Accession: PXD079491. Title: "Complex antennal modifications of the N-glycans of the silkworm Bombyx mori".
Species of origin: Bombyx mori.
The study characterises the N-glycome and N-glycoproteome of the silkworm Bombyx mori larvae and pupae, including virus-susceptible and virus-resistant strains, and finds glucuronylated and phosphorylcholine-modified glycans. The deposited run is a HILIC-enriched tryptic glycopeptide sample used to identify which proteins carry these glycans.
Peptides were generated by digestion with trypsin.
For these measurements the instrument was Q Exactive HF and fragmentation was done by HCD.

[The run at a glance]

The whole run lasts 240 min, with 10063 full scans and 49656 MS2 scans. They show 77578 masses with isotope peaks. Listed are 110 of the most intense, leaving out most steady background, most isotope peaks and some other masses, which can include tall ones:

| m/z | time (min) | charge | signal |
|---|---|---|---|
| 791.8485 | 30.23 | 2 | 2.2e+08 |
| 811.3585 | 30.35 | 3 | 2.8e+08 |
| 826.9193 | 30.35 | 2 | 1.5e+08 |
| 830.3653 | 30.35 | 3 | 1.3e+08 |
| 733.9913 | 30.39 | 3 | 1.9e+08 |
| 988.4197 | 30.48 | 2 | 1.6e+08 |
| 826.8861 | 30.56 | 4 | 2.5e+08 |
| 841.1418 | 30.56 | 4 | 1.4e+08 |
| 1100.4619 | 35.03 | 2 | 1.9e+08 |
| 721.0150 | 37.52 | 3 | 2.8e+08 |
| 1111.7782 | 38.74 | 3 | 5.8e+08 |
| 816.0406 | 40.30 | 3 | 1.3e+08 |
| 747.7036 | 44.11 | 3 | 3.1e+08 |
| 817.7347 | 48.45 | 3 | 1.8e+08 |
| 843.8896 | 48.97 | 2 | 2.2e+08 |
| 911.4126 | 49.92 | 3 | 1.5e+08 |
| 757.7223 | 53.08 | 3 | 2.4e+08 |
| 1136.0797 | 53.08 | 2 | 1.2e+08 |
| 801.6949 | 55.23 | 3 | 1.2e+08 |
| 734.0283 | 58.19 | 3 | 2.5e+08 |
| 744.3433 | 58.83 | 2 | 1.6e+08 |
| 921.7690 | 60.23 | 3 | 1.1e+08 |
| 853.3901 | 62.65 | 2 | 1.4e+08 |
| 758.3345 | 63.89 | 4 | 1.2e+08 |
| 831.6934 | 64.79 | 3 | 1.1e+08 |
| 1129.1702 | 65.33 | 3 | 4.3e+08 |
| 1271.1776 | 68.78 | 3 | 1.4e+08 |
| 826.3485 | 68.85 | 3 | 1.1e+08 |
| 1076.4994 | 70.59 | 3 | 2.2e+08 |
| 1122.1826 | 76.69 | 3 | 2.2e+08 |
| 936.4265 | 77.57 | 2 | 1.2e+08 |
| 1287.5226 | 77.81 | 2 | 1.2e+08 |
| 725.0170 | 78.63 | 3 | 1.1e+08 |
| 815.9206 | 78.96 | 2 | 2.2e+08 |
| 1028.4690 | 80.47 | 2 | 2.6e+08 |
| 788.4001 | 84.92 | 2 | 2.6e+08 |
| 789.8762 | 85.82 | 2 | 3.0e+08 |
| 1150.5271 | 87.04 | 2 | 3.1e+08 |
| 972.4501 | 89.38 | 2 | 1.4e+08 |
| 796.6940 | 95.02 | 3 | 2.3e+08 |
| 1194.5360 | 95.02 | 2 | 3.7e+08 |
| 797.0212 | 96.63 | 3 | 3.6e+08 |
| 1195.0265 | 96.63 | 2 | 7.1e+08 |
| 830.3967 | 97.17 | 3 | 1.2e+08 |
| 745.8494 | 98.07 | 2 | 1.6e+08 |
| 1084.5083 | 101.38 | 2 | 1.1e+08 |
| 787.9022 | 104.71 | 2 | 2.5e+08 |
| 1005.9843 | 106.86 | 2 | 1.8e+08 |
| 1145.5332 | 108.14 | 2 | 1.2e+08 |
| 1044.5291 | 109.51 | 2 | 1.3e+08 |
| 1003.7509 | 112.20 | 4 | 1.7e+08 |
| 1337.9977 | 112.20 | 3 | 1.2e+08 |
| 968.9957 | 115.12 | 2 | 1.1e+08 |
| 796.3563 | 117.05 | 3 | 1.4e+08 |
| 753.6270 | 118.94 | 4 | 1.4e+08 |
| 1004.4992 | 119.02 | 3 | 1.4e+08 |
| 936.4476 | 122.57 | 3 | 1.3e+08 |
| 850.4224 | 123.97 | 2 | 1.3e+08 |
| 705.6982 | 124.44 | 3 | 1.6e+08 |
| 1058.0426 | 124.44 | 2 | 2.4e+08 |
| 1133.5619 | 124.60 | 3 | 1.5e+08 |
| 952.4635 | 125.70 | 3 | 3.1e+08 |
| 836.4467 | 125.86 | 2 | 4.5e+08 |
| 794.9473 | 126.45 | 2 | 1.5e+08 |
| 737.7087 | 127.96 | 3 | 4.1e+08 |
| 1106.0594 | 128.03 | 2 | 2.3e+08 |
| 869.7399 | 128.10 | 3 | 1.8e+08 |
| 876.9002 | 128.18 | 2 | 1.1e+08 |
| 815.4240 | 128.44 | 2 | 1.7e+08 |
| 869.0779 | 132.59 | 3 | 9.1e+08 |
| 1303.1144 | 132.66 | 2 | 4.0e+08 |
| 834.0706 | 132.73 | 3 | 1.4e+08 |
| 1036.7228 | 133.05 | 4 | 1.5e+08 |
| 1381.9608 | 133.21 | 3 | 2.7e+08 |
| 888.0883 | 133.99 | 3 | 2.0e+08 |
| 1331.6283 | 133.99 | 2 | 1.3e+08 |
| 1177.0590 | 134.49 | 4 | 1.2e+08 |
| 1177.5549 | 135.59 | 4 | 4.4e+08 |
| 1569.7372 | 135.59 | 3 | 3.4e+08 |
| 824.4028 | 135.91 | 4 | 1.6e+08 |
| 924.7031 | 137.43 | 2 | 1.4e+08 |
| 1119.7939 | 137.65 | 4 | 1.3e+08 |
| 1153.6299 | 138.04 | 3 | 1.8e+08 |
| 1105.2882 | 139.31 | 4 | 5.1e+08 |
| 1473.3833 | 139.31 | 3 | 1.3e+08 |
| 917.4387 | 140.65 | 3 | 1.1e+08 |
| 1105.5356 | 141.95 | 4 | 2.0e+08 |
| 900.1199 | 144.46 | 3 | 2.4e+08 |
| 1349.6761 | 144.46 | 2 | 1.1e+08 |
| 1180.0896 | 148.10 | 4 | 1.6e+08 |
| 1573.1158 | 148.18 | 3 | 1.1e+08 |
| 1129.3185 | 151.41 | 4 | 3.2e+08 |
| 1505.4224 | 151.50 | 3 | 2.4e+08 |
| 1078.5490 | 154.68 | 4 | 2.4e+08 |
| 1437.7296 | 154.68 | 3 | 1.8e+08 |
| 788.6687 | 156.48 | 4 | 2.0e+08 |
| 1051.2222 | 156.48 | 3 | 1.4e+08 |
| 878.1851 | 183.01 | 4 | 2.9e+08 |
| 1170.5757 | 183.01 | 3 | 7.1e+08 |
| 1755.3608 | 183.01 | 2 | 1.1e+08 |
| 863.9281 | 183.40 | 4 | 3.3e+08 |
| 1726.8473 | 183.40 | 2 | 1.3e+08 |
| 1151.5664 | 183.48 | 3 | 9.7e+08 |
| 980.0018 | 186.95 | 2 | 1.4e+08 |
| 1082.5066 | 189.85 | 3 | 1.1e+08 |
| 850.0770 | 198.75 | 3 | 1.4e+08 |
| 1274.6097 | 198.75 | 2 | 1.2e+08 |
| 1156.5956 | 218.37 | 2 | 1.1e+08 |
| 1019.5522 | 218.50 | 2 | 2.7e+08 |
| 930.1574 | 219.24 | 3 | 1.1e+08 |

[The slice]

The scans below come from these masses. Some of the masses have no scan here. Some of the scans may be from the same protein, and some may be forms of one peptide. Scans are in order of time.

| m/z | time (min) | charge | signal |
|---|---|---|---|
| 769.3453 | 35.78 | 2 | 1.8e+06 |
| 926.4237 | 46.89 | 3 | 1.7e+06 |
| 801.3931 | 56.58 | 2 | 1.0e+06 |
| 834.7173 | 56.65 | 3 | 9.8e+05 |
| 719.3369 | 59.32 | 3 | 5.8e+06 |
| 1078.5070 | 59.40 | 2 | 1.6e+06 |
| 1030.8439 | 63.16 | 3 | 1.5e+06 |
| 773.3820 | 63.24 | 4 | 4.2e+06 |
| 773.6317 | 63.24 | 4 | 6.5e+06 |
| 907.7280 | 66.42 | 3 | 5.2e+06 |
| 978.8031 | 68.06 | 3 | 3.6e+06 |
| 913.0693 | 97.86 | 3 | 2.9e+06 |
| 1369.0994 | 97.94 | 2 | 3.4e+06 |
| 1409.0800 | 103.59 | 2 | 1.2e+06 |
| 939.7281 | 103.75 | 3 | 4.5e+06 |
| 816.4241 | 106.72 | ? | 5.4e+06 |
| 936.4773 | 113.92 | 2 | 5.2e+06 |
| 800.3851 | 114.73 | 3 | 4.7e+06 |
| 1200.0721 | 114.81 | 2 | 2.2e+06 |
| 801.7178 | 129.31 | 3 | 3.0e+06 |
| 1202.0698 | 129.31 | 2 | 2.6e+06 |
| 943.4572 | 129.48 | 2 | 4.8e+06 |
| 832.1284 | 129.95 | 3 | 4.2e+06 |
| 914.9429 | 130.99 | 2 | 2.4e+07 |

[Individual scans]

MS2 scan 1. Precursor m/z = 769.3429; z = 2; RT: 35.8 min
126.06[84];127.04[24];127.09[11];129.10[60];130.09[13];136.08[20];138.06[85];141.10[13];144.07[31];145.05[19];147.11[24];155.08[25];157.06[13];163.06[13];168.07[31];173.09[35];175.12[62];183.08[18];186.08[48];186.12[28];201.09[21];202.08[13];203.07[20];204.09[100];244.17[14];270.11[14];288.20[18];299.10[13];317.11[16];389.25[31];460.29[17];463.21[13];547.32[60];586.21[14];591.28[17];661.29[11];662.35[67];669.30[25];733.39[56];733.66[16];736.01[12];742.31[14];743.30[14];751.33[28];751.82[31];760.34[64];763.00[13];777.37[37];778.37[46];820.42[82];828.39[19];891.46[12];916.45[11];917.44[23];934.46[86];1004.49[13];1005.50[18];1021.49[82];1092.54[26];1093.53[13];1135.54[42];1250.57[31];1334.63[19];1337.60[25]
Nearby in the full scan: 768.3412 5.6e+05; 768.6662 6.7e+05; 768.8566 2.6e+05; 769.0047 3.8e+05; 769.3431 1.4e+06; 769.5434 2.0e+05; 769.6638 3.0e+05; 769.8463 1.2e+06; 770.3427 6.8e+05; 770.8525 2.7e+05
Assigned peaks: 175.12 = y1 +R, 288.20 = y2 +I, 389.25 = y3 +T, 460.29 = y4 +A, 547.32 = y5 +S, 662.35 = y6 +D, 733.39 = y7 +A, 820.42 = y8 +S, 934.46 = y9 +N, 1021.49 = y10 +S, 1135.54 = y11 +N, 1250.57 = y12 +D, 1337.60 = y13 +S, 669.30 = y13++, 201.09 = b2 +EA, 916.45 = y9-H2O, 917.44 = y9-NH3, 183.08 = b2-H2O, 270.11 = b3-H2O, 586.21 = b6-H2O, 173.09 = a2, 760.34 = p-H2O++, 202.08 = internal NS
Putative IDs:
1. EASDNSNSADSATIR, probability 99%
Further peaks fit a co-eluting peptide: SDNQSNISVQNSDK (2+), giving 147.11 = y1, 203.07 = b2, 317.11 = b3, 463.21 = y4, 591.28 = y5, 777.37 = y7

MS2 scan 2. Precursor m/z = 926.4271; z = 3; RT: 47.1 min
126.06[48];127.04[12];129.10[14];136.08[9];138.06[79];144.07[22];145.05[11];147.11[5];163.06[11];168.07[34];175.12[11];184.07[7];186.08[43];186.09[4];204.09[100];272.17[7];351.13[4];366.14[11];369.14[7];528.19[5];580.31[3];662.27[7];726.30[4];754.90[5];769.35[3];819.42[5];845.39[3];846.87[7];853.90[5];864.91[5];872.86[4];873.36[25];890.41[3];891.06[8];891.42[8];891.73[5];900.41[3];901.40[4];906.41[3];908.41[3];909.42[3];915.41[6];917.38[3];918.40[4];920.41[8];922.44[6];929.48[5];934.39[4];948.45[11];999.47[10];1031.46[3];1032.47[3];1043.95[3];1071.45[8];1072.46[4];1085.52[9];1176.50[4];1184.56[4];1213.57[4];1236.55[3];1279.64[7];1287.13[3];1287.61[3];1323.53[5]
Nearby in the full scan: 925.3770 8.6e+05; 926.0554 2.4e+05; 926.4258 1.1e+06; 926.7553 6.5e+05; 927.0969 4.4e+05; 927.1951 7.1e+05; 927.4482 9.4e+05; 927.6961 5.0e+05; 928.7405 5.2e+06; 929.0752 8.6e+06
Assigned peaks: 175.12 = y1 +R, 948.45 = y9, 1085.52 = y10 +H, 1213.57 = y11 +Q, 853.90 = y16++, 922.44 = y17++ +H, 934.39 = b7, 1071.45 = b8 +H, 1323.53 = b10 +HD, 662.27 = b10++, 726.30 = b12++ +AG, 846.87 = b14++ +LQ, 915.41 = b15++ +H, 1043.95 = b18++ +GAE, 845.39 = y16-NH3++, 920.41 = p-H2O+++, 136.08 = imm Y
Putative IDs:
1. FRDEEQEHHDAGLQHGAEQAPGYR, probability 90%

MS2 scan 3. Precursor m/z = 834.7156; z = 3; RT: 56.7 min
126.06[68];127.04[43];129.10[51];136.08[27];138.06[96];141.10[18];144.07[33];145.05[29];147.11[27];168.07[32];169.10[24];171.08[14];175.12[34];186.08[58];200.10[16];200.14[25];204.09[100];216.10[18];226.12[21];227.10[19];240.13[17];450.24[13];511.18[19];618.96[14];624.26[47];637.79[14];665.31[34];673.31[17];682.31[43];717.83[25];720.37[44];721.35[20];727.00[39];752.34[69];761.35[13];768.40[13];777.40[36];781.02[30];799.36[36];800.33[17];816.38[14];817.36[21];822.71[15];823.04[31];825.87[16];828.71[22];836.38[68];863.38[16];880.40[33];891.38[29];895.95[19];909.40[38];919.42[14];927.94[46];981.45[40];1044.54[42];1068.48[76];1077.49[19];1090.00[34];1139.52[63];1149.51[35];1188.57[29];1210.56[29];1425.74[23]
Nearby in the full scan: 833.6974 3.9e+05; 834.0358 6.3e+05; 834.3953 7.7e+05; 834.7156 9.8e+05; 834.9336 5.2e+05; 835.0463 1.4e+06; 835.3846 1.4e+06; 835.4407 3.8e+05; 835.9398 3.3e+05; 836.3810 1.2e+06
Assigned peaks: 147.11 = y1 +K, 665.31 = y7, 752.34 = y8 +S, 880.40 = y9 +Q, 981.45 = y10 +T, 1068.48 = y11 +S, 1139.52 = y12 +A, 1210.56 = y13 +A, 511.18 = b4, 624.26 = b5 +L, 909.40 = b8 +PST, 1077.49 = b10 +PA, 682.31 = b13++ +SQA, 717.83 = b14++ +A, 761.35 = b15++ +S, 129.10 = y1-H2O, 863.38 = y9-NH3, 891.38 = b8-H2O, 637.79 = b12-H2O++, 673.31 = b13-H2O++, 828.71 = p-H2O+++
Putative IDs:
1. EDEHLPSTPASQAASTQSGSSATDK, probability 99%

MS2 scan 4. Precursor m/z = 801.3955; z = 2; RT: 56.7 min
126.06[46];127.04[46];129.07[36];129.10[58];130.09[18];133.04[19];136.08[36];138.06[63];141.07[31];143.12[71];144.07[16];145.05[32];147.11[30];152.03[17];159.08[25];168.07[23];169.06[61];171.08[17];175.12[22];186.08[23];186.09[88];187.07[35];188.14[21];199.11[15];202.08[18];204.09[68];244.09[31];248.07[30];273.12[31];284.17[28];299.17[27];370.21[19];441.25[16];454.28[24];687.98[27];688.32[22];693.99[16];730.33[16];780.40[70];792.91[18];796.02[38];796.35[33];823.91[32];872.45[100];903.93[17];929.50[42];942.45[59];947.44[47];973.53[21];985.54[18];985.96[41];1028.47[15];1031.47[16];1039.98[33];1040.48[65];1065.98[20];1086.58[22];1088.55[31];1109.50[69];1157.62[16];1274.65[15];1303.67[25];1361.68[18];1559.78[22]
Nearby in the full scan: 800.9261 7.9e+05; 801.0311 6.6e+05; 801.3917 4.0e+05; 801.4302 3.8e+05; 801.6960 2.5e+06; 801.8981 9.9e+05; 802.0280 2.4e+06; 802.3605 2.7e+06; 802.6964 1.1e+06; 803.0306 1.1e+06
Assigned peaks: 147.11 = y1 +K, 872.45 = y8, 985.54 = y9 +L, 1086.58 = y10 +T, 1157.62 = y11 +A, 202.08 = b2 +NS, 730.33 = b7, 129.10 = y1-H2O, 130.09 = y1-NH3
Putative IDs:
1. NSDQATLPDNTVAQK, probability 90%

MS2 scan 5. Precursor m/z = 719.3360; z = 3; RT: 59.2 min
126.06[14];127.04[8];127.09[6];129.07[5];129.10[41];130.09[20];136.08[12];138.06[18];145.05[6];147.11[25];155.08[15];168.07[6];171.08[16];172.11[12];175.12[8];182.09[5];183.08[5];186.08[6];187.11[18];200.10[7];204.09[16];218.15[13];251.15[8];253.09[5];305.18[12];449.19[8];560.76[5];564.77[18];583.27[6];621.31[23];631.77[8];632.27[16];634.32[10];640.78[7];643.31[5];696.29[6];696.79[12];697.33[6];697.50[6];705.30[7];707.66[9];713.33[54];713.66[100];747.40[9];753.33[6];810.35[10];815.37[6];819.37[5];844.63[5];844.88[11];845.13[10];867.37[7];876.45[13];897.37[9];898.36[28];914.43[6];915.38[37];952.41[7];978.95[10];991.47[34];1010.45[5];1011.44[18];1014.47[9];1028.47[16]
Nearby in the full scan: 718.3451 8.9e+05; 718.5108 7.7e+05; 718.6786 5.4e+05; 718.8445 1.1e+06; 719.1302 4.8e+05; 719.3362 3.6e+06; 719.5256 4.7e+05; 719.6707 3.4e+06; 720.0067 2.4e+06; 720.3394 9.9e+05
Assigned peaks: 147.11 = y1 +K, 218.15 = y2 +A, 305.18 = y3 +S, 634.32 = y6 +NNT, 747.40 = y7 +L, 876.45 = y8 +E, 991.47 = y9 +D, 564.77 = y10++ +H, 621.31 = y11++ +L, 914.43 = y16++, 978.95 = y17++ +E, 1014.47 = y18++ +A, 200.10 = b2 +QA, 915.38 = b8, 1028.47 = b9 +L, 583.27 = b10++ +H, 640.78 = b11++ +D, 705.30 = b12++ +E, 129.10 = y1-H2O, 130.09 = y1-NH3, 182.09 = b2-H2O, 183.08 = b2-NH3, 897.37 = b8-H2O, 898.36 = b8-NH3, 449.19 = b8-H2O++, 1010.45 = b9-H2O, 1011.44 = b9-NH3, 631.77 = b11-H2O++, 632.27 = b11-NH3++, 696.29 = b12-H2O++, 696.79 = b12-NH3++, 753.33 = b13-NH3++, 810.35 = b14-NH3++, 867.37 = b15-NH3++, 172.11 = a2, 713.33 = p-H2O+++, 713.66 = p-NH3+++, 251.15 = internal LH, 253.09 = internal HD
Putative IDs:
1. QAEAERDDLHDELNNTSAK, probability 99%

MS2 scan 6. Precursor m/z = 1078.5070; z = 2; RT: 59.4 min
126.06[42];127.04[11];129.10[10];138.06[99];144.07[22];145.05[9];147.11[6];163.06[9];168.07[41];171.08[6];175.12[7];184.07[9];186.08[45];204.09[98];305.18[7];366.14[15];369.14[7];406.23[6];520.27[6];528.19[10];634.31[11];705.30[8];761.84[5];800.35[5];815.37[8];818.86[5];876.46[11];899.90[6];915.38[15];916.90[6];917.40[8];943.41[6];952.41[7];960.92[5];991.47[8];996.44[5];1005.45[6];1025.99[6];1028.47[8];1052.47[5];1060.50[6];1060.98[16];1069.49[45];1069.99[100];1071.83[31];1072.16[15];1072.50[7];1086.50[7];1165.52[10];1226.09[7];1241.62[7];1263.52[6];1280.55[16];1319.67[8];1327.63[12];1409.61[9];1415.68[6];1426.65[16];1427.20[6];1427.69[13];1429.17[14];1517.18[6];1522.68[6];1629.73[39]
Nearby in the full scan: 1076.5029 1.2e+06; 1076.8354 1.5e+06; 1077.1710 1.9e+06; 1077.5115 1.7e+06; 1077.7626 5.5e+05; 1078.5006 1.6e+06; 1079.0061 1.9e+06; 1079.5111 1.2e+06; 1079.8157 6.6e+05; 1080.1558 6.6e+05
Same neutral mass as scan 5, in a different charge state and at about the same time. Shared peaks include that scan's b8, b9, b12++, y1, y3, y6 and y9.
Assigned peaks: 147.11 = y1 +K, 305.18 = y3 +SA, 406.23 = y4 +T, 520.27 = y5 +N, 634.31 = y6 +N, 991.47 = y9 +DEL, 1241.62 = y11 +LH, 800.35 = b7, 915.38 = b8 +D, 1028.47 = b9 +L, 1165.52 = b10 +H, 1280.55 = b11 +D, 1409.61 = b12 +E, 705.30 = b12++, 1522.68 = b13 +L, 761.84 = b13++, 818.86 = b14++ +N, 1005.45 = b18++, 129.10 = y1-H2O, 1263.52 = b11-NH3, 917.40 = b16-H2O++, 960.92 = b17-H2O++, 996.44 = b18-H2O++, 1069.49 = p-H2O++, 1069.99 = p-NH3++
Putative IDs:
1. QAEAERDDLHDELNNTSAK, probability 99%

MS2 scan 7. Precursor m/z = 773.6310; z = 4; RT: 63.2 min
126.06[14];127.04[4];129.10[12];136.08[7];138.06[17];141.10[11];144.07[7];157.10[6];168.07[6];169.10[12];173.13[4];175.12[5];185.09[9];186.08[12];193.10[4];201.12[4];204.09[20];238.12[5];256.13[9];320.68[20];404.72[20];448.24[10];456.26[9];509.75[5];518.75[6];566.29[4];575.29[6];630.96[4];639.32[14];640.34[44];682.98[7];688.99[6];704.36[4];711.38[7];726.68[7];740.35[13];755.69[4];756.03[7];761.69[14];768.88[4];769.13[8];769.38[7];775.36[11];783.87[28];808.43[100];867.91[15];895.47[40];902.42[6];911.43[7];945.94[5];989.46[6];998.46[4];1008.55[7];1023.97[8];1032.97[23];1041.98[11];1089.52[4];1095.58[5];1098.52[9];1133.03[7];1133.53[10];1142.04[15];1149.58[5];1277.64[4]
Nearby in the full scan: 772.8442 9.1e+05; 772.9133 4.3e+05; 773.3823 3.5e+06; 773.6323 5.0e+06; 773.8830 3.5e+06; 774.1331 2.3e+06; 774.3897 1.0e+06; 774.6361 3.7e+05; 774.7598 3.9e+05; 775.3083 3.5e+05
Assigned peaks: 175.12 = y1 +R, 456.26 = y4 +PSP, 640.34 = y6 +PS, 320.68 = y6++, 711.38 = y7 +A, 808.43 = y8 +P, 404.72 = y8++, 895.47 = y9 +S, 448.24 = y9++, 1008.55 = y10 +L, 1095.58 = y11 +S, 704.36 = b6, 518.75 = b10++, 1149.58 = b11 +L, 575.29 = b11++, 1277.64 = b12 +Q, 639.32 = b12++, 740.35 = b14++ +SD, 783.87 = b15++ +S, 867.91 = b17++ +PA, 911.43 = b18++ +S, 998.46 = b20++ +SS, 1041.98 = b21++ +S, 1098.52 = b22++ +L, 1142.04 = b23++ +S, 761.69 = b23+++, 509.75 = b10-H2O++, 566.29 = b11-H2O++, 902.42 = b18-H2O++, 945.94 = b19-H2O++, 989.46 = b20-H2O++, 1032.97 = b21-H2O++, 1089.52 = b22-H2O++, 1133.03 = b23-H2O++, 1133.53 = b23-NH3++, 768.88 = p-H2O++++, 141.10 = internal PA-CO, 157.10 = internal SP-CO, 169.10 = internal PA, 173.13 = internal SL-CO, 185.09 = internal SP, 201.12 = internal SL, 238.12 = internal SPA-H2O, 256.13 = internal SPA, 769.13 = p-H2O++++ 13C, 769.38 = p-H2O++++ 13C2
Putative IDs:
1. RGPQHQSTGSLQSDSPASSSSLSPAPSPSPR at M+1, probability 99%

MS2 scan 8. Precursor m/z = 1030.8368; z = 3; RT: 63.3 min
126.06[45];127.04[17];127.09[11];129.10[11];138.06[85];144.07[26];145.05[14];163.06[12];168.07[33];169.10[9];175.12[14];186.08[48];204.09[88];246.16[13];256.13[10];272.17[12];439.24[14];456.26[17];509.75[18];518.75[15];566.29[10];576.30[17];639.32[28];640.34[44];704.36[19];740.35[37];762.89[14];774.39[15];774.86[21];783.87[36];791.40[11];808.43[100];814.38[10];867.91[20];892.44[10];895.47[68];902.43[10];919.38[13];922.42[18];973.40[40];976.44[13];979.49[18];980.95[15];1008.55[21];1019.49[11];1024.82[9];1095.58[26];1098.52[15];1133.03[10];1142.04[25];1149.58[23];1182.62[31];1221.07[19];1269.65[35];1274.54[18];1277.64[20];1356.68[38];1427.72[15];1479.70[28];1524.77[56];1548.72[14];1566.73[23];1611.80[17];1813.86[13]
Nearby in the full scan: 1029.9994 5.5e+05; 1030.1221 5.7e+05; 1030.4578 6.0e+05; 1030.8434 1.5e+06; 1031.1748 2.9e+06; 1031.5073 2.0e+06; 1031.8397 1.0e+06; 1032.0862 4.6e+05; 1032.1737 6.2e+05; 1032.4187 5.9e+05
Assigned peaks: 175.12 = y1 +R, 272.17 = y2 +P, 456.26 = y4 +PS, 640.34 = y6 +PS, 808.43 = y8 +PA, 895.47 = y9 +S, 1008.55 = y10 +L, 1095.58 = y11 +S, 1182.62 = y12 +S, 1269.65 = y13 +S, 1356.68 = y14 +S, 1427.72 = y15 +A, 1524.77 = y16 +P, 762.89 = y16++, 1611.80 = y17 +S, 1813.86 = y19 +SD, 439.24 = b4, 576.30 = b5 +H, 704.36 = b6 +Q, 791.40 = b7 +S, 892.44 = b8 +T, 518.75 = b10++ +GS, 1149.58 = b11 +L, 1277.64 = b12 +Q, 639.32 = b12++, 1479.70 = b14 +SD, 740.35 = b14++, 1566.73 = b15 +S, 783.87 = b15++, 867.91 = b17++ +PA, 1098.52 = b22++, 1142.04 = b23++ +S, 1019.49 = y21-NH3++, 509.75 = b10-H2O++, 566.29 = b11-H2O++, 1548.72 = b15-H2O, 774.86 = b15-H2O++, 902.43 = b18-H2O++, 1133.03 = b23-H2O++, 1024.82 = p-H2O+++, 169.10 = internal PA, 256.13 = internal SPA
Putative IDs:
1. RGPQHQSTGSLQSDSPASSSSLSPAPSPSPR, probability 99%

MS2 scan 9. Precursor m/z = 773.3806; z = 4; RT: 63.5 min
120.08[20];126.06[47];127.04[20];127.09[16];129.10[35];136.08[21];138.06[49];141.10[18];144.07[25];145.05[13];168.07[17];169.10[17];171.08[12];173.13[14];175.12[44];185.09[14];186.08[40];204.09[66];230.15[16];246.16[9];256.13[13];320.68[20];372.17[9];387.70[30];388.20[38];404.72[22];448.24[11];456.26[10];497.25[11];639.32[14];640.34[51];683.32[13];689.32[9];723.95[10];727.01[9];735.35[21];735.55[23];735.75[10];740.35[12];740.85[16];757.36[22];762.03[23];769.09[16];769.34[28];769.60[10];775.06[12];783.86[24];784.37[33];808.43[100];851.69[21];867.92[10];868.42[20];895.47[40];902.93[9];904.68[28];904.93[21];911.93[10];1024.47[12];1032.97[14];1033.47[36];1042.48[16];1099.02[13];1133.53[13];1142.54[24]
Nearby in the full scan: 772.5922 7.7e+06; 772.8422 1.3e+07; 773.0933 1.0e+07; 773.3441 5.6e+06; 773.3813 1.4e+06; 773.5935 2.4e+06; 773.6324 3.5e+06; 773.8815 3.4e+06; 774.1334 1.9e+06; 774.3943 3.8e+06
The same neutral mass as scan 8, in a different charge state and at about the same time. Shared peaks include that scan's b14++, b15++, b17++, y1, y4, y6, y8 and y9.
Assigned peaks: 175.12 = y1 +R, 456.26 = y4 +PSP, 640.34 = y6 +PS, 320.68 = y6++, 808.43 = y8 +PA, 404.72 = y8++, 895.47 = y9 +S, 448.24 = y9++, 639.32 = b12++, 740.35 = b14++ +SD, 783.86 = b15++ +S, 867.92 = b17++ +PA, 1032.97 = b21-H2O++, 1033.47 = b21-NH3++, 1133.53 = b23-NH3++, 256.13 = internal SPA, 740.85 = b14++ 13C, 784.37 = b15++ 13C, 868.42 = b17++ 13C
Putative IDs:
1. RGPQHQSTGSLQSDSPASSSSLSPAPSPSPR, probability 90%

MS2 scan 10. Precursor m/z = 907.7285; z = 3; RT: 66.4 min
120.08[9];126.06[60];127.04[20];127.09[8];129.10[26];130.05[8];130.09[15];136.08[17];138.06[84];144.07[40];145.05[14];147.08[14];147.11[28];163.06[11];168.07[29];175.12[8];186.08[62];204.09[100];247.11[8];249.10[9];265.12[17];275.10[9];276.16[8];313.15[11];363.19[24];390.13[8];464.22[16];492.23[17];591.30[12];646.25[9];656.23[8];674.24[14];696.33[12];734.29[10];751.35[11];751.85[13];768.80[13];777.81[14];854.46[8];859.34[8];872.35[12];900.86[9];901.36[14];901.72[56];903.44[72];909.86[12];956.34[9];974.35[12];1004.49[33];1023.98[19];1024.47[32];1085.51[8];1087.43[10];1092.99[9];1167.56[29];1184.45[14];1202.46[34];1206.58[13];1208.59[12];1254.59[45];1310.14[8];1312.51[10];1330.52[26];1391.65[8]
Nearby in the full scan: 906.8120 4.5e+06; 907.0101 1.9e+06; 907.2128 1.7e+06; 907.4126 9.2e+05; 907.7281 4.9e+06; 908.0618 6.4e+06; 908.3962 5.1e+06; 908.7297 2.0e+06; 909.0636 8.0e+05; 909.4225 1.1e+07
Assigned peaks: 147.11 = y1 +K, 276.16 = y2 +E, 363.19 = y3 +S, 492.23 = y4 +E, 591.30 = y5 +V, 903.44 = y8 +PSQ, 1004.49 = y9 +T, 1167.56 = y10 +Y, 1254.59 = y11 +S, 1391.65 = y12 +H, 696.33 = y12++, 1024.47 = y18++, 1092.99 = y19++ +H, 674.24 = b5, 974.35 = b8 +GNE, 1087.43 = b9 +I, 1202.46 = b10 +D, 1330.52 = b11 +Q, 734.29 = b12++ +H, 777.81 = b13++ +S, 859.34 = b14++ +Y, 909.86 = b15++ +T, 129.10 = y1-H2O, 130.09 = y1-NH3, 751.35 = y13-H2O++, 751.85 = y13-NH3++, 275.10 = b2-H2O, 390.13 = b3-H2O, 656.23 = b5-H2O, 956.34 = b8-H2O, 1184.45 = b10-H2O, 1312.51 = b11-H2O, 768.80 = b13-H2O++, 900.86 = b15-H2O++, 901.36 = b15-NH3++, 265.12 = a2, 646.25 = a5, 901.72 = p-H2O+++, 313.15 = internal PSQ, 136.08 = imm Y
Putative IDs:
1. EYDEHGNEIDQHSYTPSQVESEK, probability 99%

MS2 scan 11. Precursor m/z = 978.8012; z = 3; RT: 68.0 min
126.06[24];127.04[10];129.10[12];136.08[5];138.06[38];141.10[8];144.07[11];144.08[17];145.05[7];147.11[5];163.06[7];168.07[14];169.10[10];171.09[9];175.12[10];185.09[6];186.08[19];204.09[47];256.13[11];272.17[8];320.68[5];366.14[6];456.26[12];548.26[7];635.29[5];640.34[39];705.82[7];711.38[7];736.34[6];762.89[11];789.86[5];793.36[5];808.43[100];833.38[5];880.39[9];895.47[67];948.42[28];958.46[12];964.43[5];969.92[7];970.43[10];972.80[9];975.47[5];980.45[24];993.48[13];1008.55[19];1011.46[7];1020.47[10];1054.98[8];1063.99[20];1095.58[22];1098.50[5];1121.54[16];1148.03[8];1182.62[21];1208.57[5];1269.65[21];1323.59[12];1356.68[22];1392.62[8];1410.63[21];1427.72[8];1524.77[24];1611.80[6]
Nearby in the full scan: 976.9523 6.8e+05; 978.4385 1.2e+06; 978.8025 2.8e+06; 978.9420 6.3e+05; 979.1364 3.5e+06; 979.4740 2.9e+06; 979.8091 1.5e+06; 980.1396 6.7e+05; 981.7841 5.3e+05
Against scan 8, this peptide measures about 156.11 Da lighter. The peaks in common include scan 8's y11, y12, y13, y14, y15, y16, y16++ and y17. Moved by the same mass: that scan's b6 to 548.26 (b5 here), b7 to 635.29 (b6 here), b8 to 736.34 (b7 here), b11 to 993.48 (b10 here), b12 to 1121.54 (b11 here).
Assigned peaks: 175.12 = y1 +R, 272.17 = y2 +P, 456.26 = y4 +PS, 640.34 = y6 +PS, 320.68 = y6++, 711.38 = y7 +A, 808.43 = y8 +P, 895.47 = y9 +S, 1008.55 = y10 +L, 1095.58 = y11 +S, 1182.62 = y12 +S, 1269.65 = y13 +S, 1356.68 = y14 +S, 1427.72 = y15 +A, 1524.77 = y16 +P, 762.89 = y16++, 1611.80 = y17 +S, 548.26 = b5, 635.29 = b6 +S, 736.34 = b7 +T, 793.36 = b8 +G, 880.39 = b9 +S, 993.48 = b10 +L, 1121.54 = b11 +Q, 1208.57 = b12 +S, 1323.59 = b13 +D, 1410.63 = b14 +S, 705.82 = b14++, 789.86 = b16++ +PA, 833.38 = b17++ +S, 1020.47 = b21++, 1063.99 = b22++ +S, 1148.03 = b24++ +PA, 975.47 = b10-H2O, 1392.62 = b14-H2O, 1011.46 = b21-H2O++, 1054.98 = b22-H2O++, 972.80 = p-H2O+++, 141.10 = internal PA-CO, 169.10 = internal PA, 185.09 = internal SP, 256.13 = internal SPA
Putative IDs:
1. GPQHQSTGSLQSDSPASSSSLSPAPSPSPR, probability 99%

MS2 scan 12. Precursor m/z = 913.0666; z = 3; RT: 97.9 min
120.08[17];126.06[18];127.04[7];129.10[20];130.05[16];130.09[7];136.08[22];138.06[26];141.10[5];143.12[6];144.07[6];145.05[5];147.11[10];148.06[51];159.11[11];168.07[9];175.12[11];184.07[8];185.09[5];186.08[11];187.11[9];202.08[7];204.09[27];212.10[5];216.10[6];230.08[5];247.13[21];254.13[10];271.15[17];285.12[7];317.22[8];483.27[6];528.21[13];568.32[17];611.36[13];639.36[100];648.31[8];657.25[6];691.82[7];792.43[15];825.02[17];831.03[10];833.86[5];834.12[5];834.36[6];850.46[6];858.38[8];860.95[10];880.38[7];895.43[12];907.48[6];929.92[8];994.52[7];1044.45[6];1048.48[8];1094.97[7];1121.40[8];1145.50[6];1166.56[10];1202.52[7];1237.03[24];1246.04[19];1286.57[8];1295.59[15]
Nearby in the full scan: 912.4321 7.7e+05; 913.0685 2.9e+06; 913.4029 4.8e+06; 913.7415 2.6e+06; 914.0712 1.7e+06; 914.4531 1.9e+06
Assigned peaks: 148.06 = y1 +E, 247.13 = y2 +V, 271.15 = b2 +NR, 568.32 = b5 +PSL, 639.36 = b6 +A, 850.46 = b9 +PGG, 907.48 = b10 +G, 994.52 = b11 +S, 1166.56 = b13 +GD, 648.31 = b14++ +E, 691.82 = b15++ +S, 880.38 = b18++ +FDD, 929.92 = b19++ +V, 1044.45 = b21++ +ND, 1094.97 = b22++ +T, 1145.50 = b23++ +T, 1202.52 = b24++ +N, 1246.04 = b25++ +S, 130.05 = y1-H2O, 254.13 = b2-NH3, 1237.03 = b25-H2O++, 1286.57 = b26-H2O++, 611.36 = a6, 159.11 = internal SV-CO, 184.07 = internal NS-H2O, 185.09 = internal PS, 187.11 = internal SV, 202.08 = internal NS, 212.10 = internal PGG, 216.10 = internal TN, 230.08 = internal ND, 120.08 = imm F
Putative IDs:
1. NRPSLAPGGGSGDESFDDVNDTTNSVE, probability 99%

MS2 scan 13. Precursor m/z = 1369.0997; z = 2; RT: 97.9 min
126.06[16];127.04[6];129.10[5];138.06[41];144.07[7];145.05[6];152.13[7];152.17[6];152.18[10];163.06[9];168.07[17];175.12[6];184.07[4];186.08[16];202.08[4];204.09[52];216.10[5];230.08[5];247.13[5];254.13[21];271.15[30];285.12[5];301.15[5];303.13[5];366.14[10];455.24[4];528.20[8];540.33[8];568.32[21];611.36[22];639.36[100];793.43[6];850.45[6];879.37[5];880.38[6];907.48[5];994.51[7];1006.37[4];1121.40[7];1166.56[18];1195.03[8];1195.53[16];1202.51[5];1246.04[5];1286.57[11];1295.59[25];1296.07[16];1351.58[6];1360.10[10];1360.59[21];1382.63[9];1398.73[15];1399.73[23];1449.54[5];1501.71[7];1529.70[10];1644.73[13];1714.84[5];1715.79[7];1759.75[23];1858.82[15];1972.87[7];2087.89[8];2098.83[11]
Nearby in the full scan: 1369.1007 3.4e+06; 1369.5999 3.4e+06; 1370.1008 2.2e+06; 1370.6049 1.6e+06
Same neutral mass as scan 12, at another charge and at about the same time. Recurring here: scan 12's b9, b10, b11, b13, b18++, b24++, b25++ and y2.
Assigned peaks: 247.13 = y2 +VE, 879.37 = y8, 2098.83 = y21, 271.15 = b2 +NR, 455.24 = b4 +PS, 568.32 = b5 +L, 639.36 = b6 +A, 793.43 = b8 +PG, 850.45 = b9 +G, 907.48 = b10 +G, 994.51 = b11 +S, 1166.56 = b13 +GD, 1295.59 = b14 +E, 1382.63 = b15 +S, 1529.70 = b16 +F, 1644.73 = b17 +D, 1759.75 = b18 +D, 880.38 = b18++, 1858.82 = b19 +V, 1972.87 = b20 +N, 2087.89 = b21 +D, 1202.51 = b24++ +TTN, 1246.04 = b25++ +S, 254.13 = b2-NH3, 1286.57 = b26-H2O++, 540.33 = a5, 611.36 = a6, 1501.71 = a16, 1360.10 = p-H2O++, 1360.59 = p-NH3++, 184.07 = internal NS-H2O, 202.08 = internal NS, 216.10 = internal TN, 230.08 = internal ND, 285.12 = internal TNS-H2O, 301.15 = internal NSV, 303.13 = internal TNS
Putative IDs:
1. NRPSLAPGGGSGDESFDDVNDTTNSVE, probability 99%

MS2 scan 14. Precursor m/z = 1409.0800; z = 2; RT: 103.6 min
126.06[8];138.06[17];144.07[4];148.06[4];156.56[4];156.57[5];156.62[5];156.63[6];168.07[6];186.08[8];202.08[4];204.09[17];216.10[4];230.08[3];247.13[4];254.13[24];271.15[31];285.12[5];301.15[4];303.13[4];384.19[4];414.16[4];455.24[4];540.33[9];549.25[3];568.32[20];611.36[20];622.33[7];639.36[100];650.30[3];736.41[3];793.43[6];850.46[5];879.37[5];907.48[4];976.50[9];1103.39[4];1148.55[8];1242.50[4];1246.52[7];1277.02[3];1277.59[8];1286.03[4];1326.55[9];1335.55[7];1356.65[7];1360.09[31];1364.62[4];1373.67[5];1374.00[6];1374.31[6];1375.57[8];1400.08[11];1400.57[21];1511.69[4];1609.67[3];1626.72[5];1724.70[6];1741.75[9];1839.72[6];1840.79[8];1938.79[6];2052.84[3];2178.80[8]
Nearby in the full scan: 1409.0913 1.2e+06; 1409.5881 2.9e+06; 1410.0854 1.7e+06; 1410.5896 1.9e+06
Against scan 13, the neutral mass is about 79.96 Da heavier. The peaks in common include that scan's b4, b5, b6, b8, b9, b10, y2 and y8. Moved by the same mass: that scan's b13 to 1246.52, b14 to 1375.57, b16 to 1609.67, b17 to 1724.70, b18 to 1839.72.
Assigned peaks: 148.06 = y1 +E, 247.13 = y2 +V, 549.25 = y5 +TNS, 650.30 = y6 +T, 879.37 = y8 +ND, 2178.80 = y21, 271.15 = b2 +NR, 455.24 = b4 +PS, 568.32 = b5 +L, 639.36 = b6 +A, 736.41 = b7 +P, 793.43 = b8 +G, 850.46 = b9 +G, 907.48 = b10 +G, 1246.52 = b13 +S[+79.9663]GD, 1375.57 = b14 +E, 1609.67 = b16 +SF, 1724.70 = b17 +D, 1839.72 = b18 +D, 1938.79 = b19 +V, 2052.84 = b20 +N, 1242.50 = b24++, 1286.03 = b25++ +S, 1335.55 = b26++ +V, 254.13 = b2-NH3, 622.33 = b6-NH3, 976.50 = b11-H3PO4, 1148.55 = b13-H3PO4, 1277.59 = b14-H3PO4, 1364.62 = b15-H3PO4, 1511.69 = b16-H3PO4, 1626.72 = b17-H3PO4, 1741.75 = b18-H3PO4, 1277.02 = b25-H2O++, 1326.55 = b26-H2O++, 540.33 = a5, 611.36 = a6, 1360.09 = p-H3PO4++, 1400.08 = p-H2O++, 1400.57 = p-NH3++, 202.08 = internal NS, 216.10 = internal TN, 230.08 = internal ND, 285.12 = internal TNS-H2O, 301.15 = internal NSV, 303.13 = internal TNS
Putative IDs:
1. NRPSLAPGGGS[+79.9663]GDESFDDVNDTTNSVE, probability 98%

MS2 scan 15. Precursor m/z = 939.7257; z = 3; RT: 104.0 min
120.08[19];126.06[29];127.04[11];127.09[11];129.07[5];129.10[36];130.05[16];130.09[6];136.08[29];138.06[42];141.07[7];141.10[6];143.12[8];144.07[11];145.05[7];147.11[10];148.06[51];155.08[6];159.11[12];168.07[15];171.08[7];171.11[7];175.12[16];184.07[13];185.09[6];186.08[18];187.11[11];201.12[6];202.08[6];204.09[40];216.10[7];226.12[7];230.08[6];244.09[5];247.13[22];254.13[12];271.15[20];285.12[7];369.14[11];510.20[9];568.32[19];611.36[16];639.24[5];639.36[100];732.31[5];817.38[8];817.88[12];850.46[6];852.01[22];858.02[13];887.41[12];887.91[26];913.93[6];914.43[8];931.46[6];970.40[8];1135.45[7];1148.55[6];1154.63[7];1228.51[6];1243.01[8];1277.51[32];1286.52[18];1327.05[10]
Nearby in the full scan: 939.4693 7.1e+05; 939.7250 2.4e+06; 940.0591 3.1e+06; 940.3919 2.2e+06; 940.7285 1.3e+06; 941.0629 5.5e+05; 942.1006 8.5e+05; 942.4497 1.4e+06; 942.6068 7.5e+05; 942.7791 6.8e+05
The same neutral mass as scan 14, at another charge and at about the same time. The peaks in common include that scan's b2, b5, b6, b9, y1 and y2.
Assigned peaks: 148.06 = y1 +E, 247.13 = y2 +V, 271.15 = b2 +NR, 568.32 = b5 +PSL, 639.36 = b6 +A, 850.46 = b9 +PGG, 130.05 = y1-H2O, 254.13 = b2-NH3, 1148.55 = b13-H3PO4, 1228.51 = b13-H2O, 1277.51 = b25-NH3++, 1327.05 = b26-NH3++, 611.36 = a6, 226.12 = internal APG, 120.08 = imm F
Putative IDs:
1. NRPSLAPGGGS[+79.9663]GDESFDDVNDTTNSVE, probability 60%
2. NRPSLAPGGGSGDES[+79.9663]FDDVNDTTNSVE, probability 10%
3. other, probability 30%

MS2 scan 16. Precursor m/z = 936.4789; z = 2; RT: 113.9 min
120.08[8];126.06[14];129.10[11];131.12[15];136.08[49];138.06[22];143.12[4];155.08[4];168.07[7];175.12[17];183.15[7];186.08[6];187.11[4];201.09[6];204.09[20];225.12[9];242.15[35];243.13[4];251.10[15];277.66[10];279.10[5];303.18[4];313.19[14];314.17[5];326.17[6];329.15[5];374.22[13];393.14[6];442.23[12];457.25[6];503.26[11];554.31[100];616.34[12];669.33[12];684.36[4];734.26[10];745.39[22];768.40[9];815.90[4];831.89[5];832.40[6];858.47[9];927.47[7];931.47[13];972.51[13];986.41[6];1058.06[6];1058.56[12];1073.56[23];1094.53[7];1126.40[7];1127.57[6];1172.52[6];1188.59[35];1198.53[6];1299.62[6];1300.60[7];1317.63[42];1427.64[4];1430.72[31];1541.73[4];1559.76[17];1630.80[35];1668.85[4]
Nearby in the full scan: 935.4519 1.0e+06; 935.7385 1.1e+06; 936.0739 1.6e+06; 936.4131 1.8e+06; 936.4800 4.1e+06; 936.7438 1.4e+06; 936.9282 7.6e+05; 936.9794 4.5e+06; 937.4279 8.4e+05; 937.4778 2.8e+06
Assigned peaks: 175.12 = y1 +R, 303.18 = y2 +Q, 374.22 = y3 +A, 503.26 = y4 +E, 616.34 = y5 +L, 745.39 = y6 +E, 858.47 = y7 +I, 972.51 = y8 +N, 1073.56 = y9 +T, 1188.59 = y10 +D, 1317.63 = y11 +E, 1430.72 = y12 +L, 1559.76 = y13 +E, 1630.80 = y14 +A, 815.90 = y14++, 242.15 = b2 +LQ, 313.19 = b3 +A, 442.23 = b4 +E, 684.36 = b6 +LE, 1127.57 = b10, 1299.62 = y11-H2O, 1300.60 = y11-NH3, 225.12 = b2-NH3, 927.47 = p-H2O++, 201.09 = internal AE, 243.13 = internal EL, 314.17 = internal AEL, 329.15 = internal QAE
Putative IDs:
1. LQAELEDTNIELEAQR, probability 99%

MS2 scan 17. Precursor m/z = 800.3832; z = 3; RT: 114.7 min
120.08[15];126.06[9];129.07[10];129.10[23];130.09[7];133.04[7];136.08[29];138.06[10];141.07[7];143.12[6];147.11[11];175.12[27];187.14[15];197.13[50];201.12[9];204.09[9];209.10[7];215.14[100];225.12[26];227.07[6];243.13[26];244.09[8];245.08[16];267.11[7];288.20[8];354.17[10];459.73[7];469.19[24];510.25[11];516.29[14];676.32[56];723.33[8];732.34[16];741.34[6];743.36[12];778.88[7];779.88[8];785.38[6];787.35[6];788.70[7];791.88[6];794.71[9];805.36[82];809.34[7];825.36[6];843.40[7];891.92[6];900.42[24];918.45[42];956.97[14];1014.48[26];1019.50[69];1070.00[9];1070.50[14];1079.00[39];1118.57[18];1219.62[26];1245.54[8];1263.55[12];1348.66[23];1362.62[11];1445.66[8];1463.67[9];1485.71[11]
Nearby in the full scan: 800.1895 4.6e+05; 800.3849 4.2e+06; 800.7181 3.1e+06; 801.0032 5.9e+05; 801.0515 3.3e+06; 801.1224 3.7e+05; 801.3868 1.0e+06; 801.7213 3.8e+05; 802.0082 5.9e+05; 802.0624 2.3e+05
Assigned peaks: 175.12 = y1 +R, 288.20 = y2 +L, 516.29 = y4 +NN, 676.32 = y5 +C[+57.0215], 805.36 = y6 +E, 918.45 = y7 +L, 459.73 = y7++, 1019.50 = y8 +T, 510.25 = y8++, 1118.57 = y9 +V, 1219.62 = y10 +T, 1348.66 = y11 +E, 1485.71 = y12 +H, 743.36 = y12++, 778.88 = y13++ +A, 843.40 = y14++ +E, 900.42 = y15++ +N, 956.97 = y16++ +L, 1014.48 = y17++ +D, 1079.00 = y18++ +E, 243.13 = b2 +EL, 741.34 = b13++, 787.35 = y6-H2O, 891.92 = y15-NH3++, 1070.00 = y18-H2O++, 1070.50 = y18-NH3++, 225.12 = b2-H2O, 354.17 = b3-H2O, 469.19 = b4-H2O, 825.36 = b7-H2O, 1263.55 = b11-H2O, 1362.62 = b12-H2O, 1463.67 = b13-H2O, 732.34 = b13-H2O++, 215.14 = a2, 794.71 = p-NH3+++, 201.12 = internal TV, 209.10 = internal AH, 227.07 = internal ED-H2O, 244.09 = internal NE, 245.08 = internal ED, 267.11 = internal HE, 133.04 = imm C(cam)
Putative IDs:
1. ELEDLNEAHETVTLEC[+57.0215]NNLR, probability 99%

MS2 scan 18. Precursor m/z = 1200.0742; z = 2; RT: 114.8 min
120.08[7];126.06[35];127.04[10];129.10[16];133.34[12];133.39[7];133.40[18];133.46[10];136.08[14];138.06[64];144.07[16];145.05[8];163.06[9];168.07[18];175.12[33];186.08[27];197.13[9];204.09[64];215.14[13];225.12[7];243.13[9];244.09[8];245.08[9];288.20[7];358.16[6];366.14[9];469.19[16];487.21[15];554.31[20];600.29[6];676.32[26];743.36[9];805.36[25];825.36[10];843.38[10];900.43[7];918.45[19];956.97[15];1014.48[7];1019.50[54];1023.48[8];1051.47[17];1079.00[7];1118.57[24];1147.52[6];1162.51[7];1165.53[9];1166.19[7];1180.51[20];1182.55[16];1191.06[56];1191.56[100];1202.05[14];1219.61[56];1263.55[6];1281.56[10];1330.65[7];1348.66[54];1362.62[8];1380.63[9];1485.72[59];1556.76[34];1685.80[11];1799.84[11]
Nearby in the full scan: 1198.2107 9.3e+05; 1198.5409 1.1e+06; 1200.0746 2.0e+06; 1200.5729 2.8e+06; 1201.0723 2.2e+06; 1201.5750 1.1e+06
The same neutral mass as scan 17, in a different charge state and at about the same time. Recurring here: that scan's y10, y11, y12, y12++, y15++, y16++, y17++ and y18++.
Assigned peaks: 175.12 = y1 +R, 288.20 = y2 +L, 676.32 = y5 +C[+57.0215]NN, 805.36 = y6 +E, 918.45 = y7 +L, 1019.50 = y8 +T, 1118.57 = y9 +V, 1219.61 = y10 +T, 1348.66 = y11 +E, 1485.72 = y12 +H, 743.36 = y12++, 1556.76 = y13 +A, 1685.80 = y14 +E, 1799.84 = y15 +N, 900.43 = y15++, 956.97 = y16++ +L, 1014.48 = y17++ +D, 1079.00 = y18++ +E, 243.13 = b2 +EL, 487.21 = b4 +ED, 600.29 = b5 +L, 843.38 = b7 +NE, 1051.47 = b9 +AH, 1180.51 = b10 +E, 1281.56 = b11 +T, 1380.63 = b12 +V, 1330.65 = y11-H2O, 225.12 = b2-H2O, 469.19 = b4-H2O, 825.36 = b7-H2O, 1162.51 = b10-H2O, 1263.55 = b11-H2O, 1362.62 = b12-H2O, 215.14 = a2, 1023.48 = a9, 1191.06 = p-H2O++, 1191.56 = p-NH3++, 244.09 = internal NE, 245.08 = internal ED, 358.16 = internal LED
Putative IDs:
1. ELEDLNEAHETVTLEC[+57.0215]NNLR, probability 99%

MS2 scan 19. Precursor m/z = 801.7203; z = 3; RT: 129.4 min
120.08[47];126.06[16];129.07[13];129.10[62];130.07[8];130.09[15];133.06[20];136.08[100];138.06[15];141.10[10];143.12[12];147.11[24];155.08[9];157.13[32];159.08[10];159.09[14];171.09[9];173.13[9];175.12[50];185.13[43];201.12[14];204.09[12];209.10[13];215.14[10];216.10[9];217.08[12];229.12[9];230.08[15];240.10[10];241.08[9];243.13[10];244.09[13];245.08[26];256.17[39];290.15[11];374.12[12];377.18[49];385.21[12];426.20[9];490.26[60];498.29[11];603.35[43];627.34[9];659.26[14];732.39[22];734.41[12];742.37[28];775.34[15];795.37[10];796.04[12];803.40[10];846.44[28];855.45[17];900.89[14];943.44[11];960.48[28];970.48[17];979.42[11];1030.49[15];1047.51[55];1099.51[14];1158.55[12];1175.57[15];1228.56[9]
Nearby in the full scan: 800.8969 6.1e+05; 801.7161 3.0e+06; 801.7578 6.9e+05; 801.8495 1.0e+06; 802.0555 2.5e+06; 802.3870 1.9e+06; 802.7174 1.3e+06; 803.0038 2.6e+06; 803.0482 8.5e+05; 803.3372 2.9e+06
Assigned peaks: 175.12 = y1 +R, 290.15 = y2 +D, 377.18 = y3 +S, 490.26 = y4 +L, 603.35 = y5 +I, 732.39 = y6 +E, 846.44 = y7 +N, 960.48 = y8 +N, 1047.51 = y9 +S, 1175.57 = y10 +Q, 185.13 = b2 +IA, 256.17 = b3 +A, 498.29 = b5 +LE, 627.34 = b6 +E, 742.37 = b7 +D, 855.45 = b8 +I, 970.48 = b9 +D, 1099.51 = b10 +E, 1228.56 = b11 +E, 1030.49 = y9-NH3, 1158.55 = y10-NH3, 157.13 = a2, 796.04 = p-NH3+++, 173.13 = internal LS-CO, 201.12 = internal LS, 215.14 = internal LE-CO, 216.10 = internal QS, 217.08 = internal ED-CO, 229.12 = internal DI, 243.13 = internal LE, 244.09 = internal NE, 245.08 = internal ED, 374.12 = internal EED, 385.21 = internal AALE
Putative IDs:
1. IAALEEDIDEEQSNNEILSDR, probability 99%

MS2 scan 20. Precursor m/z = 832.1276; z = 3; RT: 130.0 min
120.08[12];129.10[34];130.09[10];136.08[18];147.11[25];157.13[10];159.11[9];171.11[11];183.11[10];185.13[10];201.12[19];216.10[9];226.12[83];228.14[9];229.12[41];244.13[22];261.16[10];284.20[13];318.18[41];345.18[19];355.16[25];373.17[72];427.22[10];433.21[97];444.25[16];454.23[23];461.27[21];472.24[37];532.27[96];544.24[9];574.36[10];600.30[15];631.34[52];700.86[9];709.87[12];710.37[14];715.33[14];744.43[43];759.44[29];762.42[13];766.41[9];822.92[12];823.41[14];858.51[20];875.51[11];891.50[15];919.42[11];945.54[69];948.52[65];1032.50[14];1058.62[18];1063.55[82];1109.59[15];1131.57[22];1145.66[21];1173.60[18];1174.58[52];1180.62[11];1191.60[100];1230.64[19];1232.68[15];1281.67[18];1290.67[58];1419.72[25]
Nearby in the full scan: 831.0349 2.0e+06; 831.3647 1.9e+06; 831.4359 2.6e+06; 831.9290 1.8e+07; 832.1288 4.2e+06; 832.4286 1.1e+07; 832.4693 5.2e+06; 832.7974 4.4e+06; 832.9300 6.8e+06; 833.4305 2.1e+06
Assigned peaks: 147.11 = y1 +K, 159.11 = y3++ +GI, 461.27 = y5 +GS, 574.36 = y6 +I, 759.44 = y8 +NA, 858.51 = y9 +V, 945.54 = y10 +S, 1058.62 = y11 +I, 1145.66 = y12 +S, 1232.68 = y13 +S, 185.13 = b2 +LA, 762.42 = b7, 875.51 = b8 +L, 129.10 = y1-H2O, 130.09 = y1-NH3, 444.25 = y5-NH3, 1419.72 = b14-NH3, 709.87 = b14-H2O++, 710.37 = b14-NH3++, 766.41 = b15-H2O++, 157.13 = a2
Putative IDs:
1. LAPEHTILATNTSSISVNAIGSGIK, probability 99%
Further peaks fit a co-eluting peptide: GSVEVQDGFLVVNGNK (2+), giving 244.13 = b3, 261.16 = y2, 318.18 = y3, 373.17 = b4, 472.24 = b5, 600.30 = b6, 715.33 = b7, 919.42 = b9, 1032.50 = b10, 1131.57 = b11, 1230.64 = b12

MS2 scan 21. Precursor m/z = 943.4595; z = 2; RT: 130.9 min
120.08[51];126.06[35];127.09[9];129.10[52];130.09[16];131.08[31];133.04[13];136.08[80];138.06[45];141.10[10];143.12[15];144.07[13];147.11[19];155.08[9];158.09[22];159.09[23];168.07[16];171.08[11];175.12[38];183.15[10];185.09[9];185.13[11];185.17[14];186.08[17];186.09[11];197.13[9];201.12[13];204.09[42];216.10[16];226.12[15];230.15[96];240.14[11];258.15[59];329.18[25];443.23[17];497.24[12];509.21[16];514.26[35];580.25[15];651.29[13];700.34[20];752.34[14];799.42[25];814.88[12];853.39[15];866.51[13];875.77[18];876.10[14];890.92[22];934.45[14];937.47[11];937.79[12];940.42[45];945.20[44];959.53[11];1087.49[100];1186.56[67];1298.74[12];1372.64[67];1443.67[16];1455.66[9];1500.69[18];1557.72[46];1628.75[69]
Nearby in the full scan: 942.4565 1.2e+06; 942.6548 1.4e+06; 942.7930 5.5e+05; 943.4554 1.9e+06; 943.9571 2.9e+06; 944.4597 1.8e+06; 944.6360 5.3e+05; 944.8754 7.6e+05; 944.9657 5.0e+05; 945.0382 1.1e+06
Assigned peaks: 175.12 = y1 +R, 509.21 = y4 +SSC[+57.0215], 580.25 = y5 +A, 651.29 = y6 +A, 752.34 = y7 +T, 853.39 = y8 +T, 940.42 = y9 +S, 1087.49 = y10 +F, 1186.56 = y11 +V, 1372.64 = y12 +W, 1443.67 = y13 +A, 1500.69 = y14 +G, 1557.72 = y15 +G, 1628.75 = y16 +A, 814.88 = y16++, 258.15 = b2 +[+57.0215]-TV, 329.18 = b3 +A, 443.23 = b5 +GG, 514.26 = b6 +A, 700.34 = b7 +W, 799.42 = b8 +V, 158.09 = y1-NH3, 240.14 = b2-H2O, 131.08 = a1, 230.15 = a2, 934.45 = p-H2O++, 186.09 = internal AGG, 120.08 = imm F, 133.04 = imm C(cam), 159.09 = imm W
Putative IDs:
1. [+57.0215]-TVAGGAWVFSTTAASSC[+57.0215]R, probability 50%
2. other, probability 50%

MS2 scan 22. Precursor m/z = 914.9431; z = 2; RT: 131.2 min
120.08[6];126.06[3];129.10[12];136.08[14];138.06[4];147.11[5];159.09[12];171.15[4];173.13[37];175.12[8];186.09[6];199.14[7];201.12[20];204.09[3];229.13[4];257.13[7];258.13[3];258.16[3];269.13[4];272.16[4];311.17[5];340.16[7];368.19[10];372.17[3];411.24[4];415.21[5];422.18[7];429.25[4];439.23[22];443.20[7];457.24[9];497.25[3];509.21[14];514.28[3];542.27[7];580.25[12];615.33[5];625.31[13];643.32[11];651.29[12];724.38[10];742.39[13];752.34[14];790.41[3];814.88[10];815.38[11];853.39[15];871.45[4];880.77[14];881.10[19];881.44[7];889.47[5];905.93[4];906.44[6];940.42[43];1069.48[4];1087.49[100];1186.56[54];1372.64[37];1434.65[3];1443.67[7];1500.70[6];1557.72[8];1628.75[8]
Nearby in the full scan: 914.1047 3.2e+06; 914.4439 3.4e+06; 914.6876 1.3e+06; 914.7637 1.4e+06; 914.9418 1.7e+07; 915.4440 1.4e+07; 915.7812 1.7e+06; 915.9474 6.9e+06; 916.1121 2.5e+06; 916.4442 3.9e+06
Assigned peaks: 175.12 = y1 +R, 422.18 = y3 +SC[+57.0215], 509.21 = y4 +S, 580.25 = y5 +A, 651.29 = y6 +A, 752.34 = y7 +T, 853.39 = y8 +T, 940.42 = y9 +S, 1087.49 = y10 +F, 1186.56 = y11 +V, 1372.64 = y12 +W, 1443.67 = y13 +A, 1500.70 = y14 +G, 1557.72 = y15 +G, 1628.75 = y16 +A, 814.88 = y16++, 201.12 = b2 +TV, 272.16 = b3 +A, 457.24 = b6 +GGA, 643.32 = b7 +W, 742.39 = b8 +V, 889.47 = b9 +F, 1069.48 = y10-H2O, 311.17 = b4-H2O, 368.19 = b5-H2O, 439.23 = b6-H2O, 625.31 = b7-H2O, 724.38 = b8-H2O, 871.45 = b9-H2O, 173.13 = a2, 429.25 = a6, 615.33 = a7, 905.93 = p-H2O++, 186.09 = internal AGG, 257.13 = internal AGGA, 258.13 = internal AW, 372.17 = internal GGAW, 120.08 = imm F, 159.09 = imm W, 815.38 = y16++ 13C, 906.44 = p-H2O++ 13C
Putative IDs:
1. TVAGGAWVFSTTAASSC[+57.0215]R, probability 99%

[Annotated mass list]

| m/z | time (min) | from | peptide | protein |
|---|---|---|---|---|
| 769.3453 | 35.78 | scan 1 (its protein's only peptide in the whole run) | EASDNSNSADSATIR | BCL2-associated athanogene 6 (A0A8R2C816) (rests on one peptide) |
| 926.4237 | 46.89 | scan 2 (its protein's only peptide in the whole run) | FRDEEQEHHDAGLQHGAEQAPGYR | coq7 (rests on one peptide) |
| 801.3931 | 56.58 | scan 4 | NSDQATLPDNTVAQK | Myosin heavy chain, non-muscle (A0A8R2QZ99) |
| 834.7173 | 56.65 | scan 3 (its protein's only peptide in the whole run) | EDEHLPSTPASQAASTQSGSSATDK | Bm svp alpha (rests on one peptide) |
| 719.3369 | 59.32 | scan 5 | QAEAERDDLHDELNNTSAK | Myosin heavy chain, non-muscle (A0A8R2QZ99) |
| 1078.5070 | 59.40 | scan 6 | QAEAERDDLHDELNNTSAK | Myosin heavy chain, non-muscle (A0A8R2QZ99) |
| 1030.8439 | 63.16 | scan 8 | RGPQHQSTGSLQSDSPASSSSLSPAPSPSPR | Echinoderm microtubule-associated protein-like 2 (A0A8R2C697) |
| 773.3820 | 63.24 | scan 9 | RGPQHQSTGSLQSDSPASSSSLSPAPSPSPR | Echinoderm microtubule-associated protein-like 2 (A0A8R2C697) |
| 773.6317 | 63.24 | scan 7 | RGPQHQSTGSLQSDSPASSSSLSPAPSPSPR at M+1 | Echinoderm microtubule-associated protein-like 2 (A0A8R2C697) |
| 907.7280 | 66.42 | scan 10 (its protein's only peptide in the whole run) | EYDEHGNEIDQHSYTPSQVESEK | Vacuolar ATPase assembly integral membrane protein VMA21 homolog (A0A8R2RAA3) (rests on one peptide) |
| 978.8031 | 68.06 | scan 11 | GPQHQSTGSLQSDSPASSSSLSPAPSPSPR | Echinoderm microtubule-associated protein-like 2 (A0A8R2C697) |
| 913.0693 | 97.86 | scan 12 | NRPSLAPGGGSGDESFDDVNDTTNSVE | Myosin heavy chain, non-muscle (A0A8R2QZ99) |
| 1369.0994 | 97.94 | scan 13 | NRPSLAPGGGSGDESFDDVNDTTNSVE | Myosin heavy chain, non-muscle (A0A8R2QZ99) |
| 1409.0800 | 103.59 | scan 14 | NRPSLAPGGGS[+79.9663]GDESFDDVNDTTNSVE | Myosin heavy chain, non-muscle (A0A8R2QZ99) |
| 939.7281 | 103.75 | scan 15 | NRPSLAPGGGS[+79.9663]GDESFDDVNDTTNSVE (uncertain) | Myosin heavy chain, non-muscle (A0A8R2QZ99), if the peptide is right |
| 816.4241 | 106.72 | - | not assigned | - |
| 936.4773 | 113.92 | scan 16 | LQAELEDTNIELEAQR | Myosin heavy chain, non-muscle (A0A8R2QZ99) |
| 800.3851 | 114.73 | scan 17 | ELEDLNEAHETVTLEC[+57.0215]NNLR | Myosin heavy chain, non-muscle (A0A8R2QZ99) |
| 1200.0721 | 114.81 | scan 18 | ELEDLNEAHETVTLEC[+57.0215]NNLR | Myosin heavy chain, non-muscle (A0A8R2QZ99) |
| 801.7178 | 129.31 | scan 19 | IAALEEDIDEEQSNNEILSDR | Myosin heavy chain, non-muscle (A0A8R2QZ99) |
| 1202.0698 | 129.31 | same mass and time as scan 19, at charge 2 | IAALEEDIDEEQSNNEILSDR | Myosin heavy chain, non-muscle (A0A8R2QZ99) |
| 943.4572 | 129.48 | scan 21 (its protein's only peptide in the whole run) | [+57.0215]-TVAGGAWVFSTTAASSC[+57.0215]R (uncertain) | RpL37A, if the peptide is right (rests on one peptide) |
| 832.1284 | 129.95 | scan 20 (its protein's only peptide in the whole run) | LAPEHTILATNTSSISVNAIGSGIK | 3-hydroxyacyl-CoA dehydrogenase (Q1HPZ9) (rests on one peptide) |
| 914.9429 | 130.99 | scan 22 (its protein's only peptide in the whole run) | TVAGGAWVFSTTAASSC[+57.0215]R | RpL37A (rests on one peptide) |

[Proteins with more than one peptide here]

- Scans 4, 5, 6, 12, 13, 14, 16, 17, 18 and 19: 6 peptides of Myosin heavy chain, non-muscle (A0A8R2QZ99). These scans cover residues 377-391, 1428-1443, 1708-1726, 1741-1761, 1909-1928 and 1950-1976 of its 1976 residues. Scan 15 may belong here too.
- Scans 7, 8, 9 and 11: 2 peptides of Echinoderm microtubule-associated protein-like 2 (A0A8R2C697). These scans cover residues 130-160 of its 880 residues.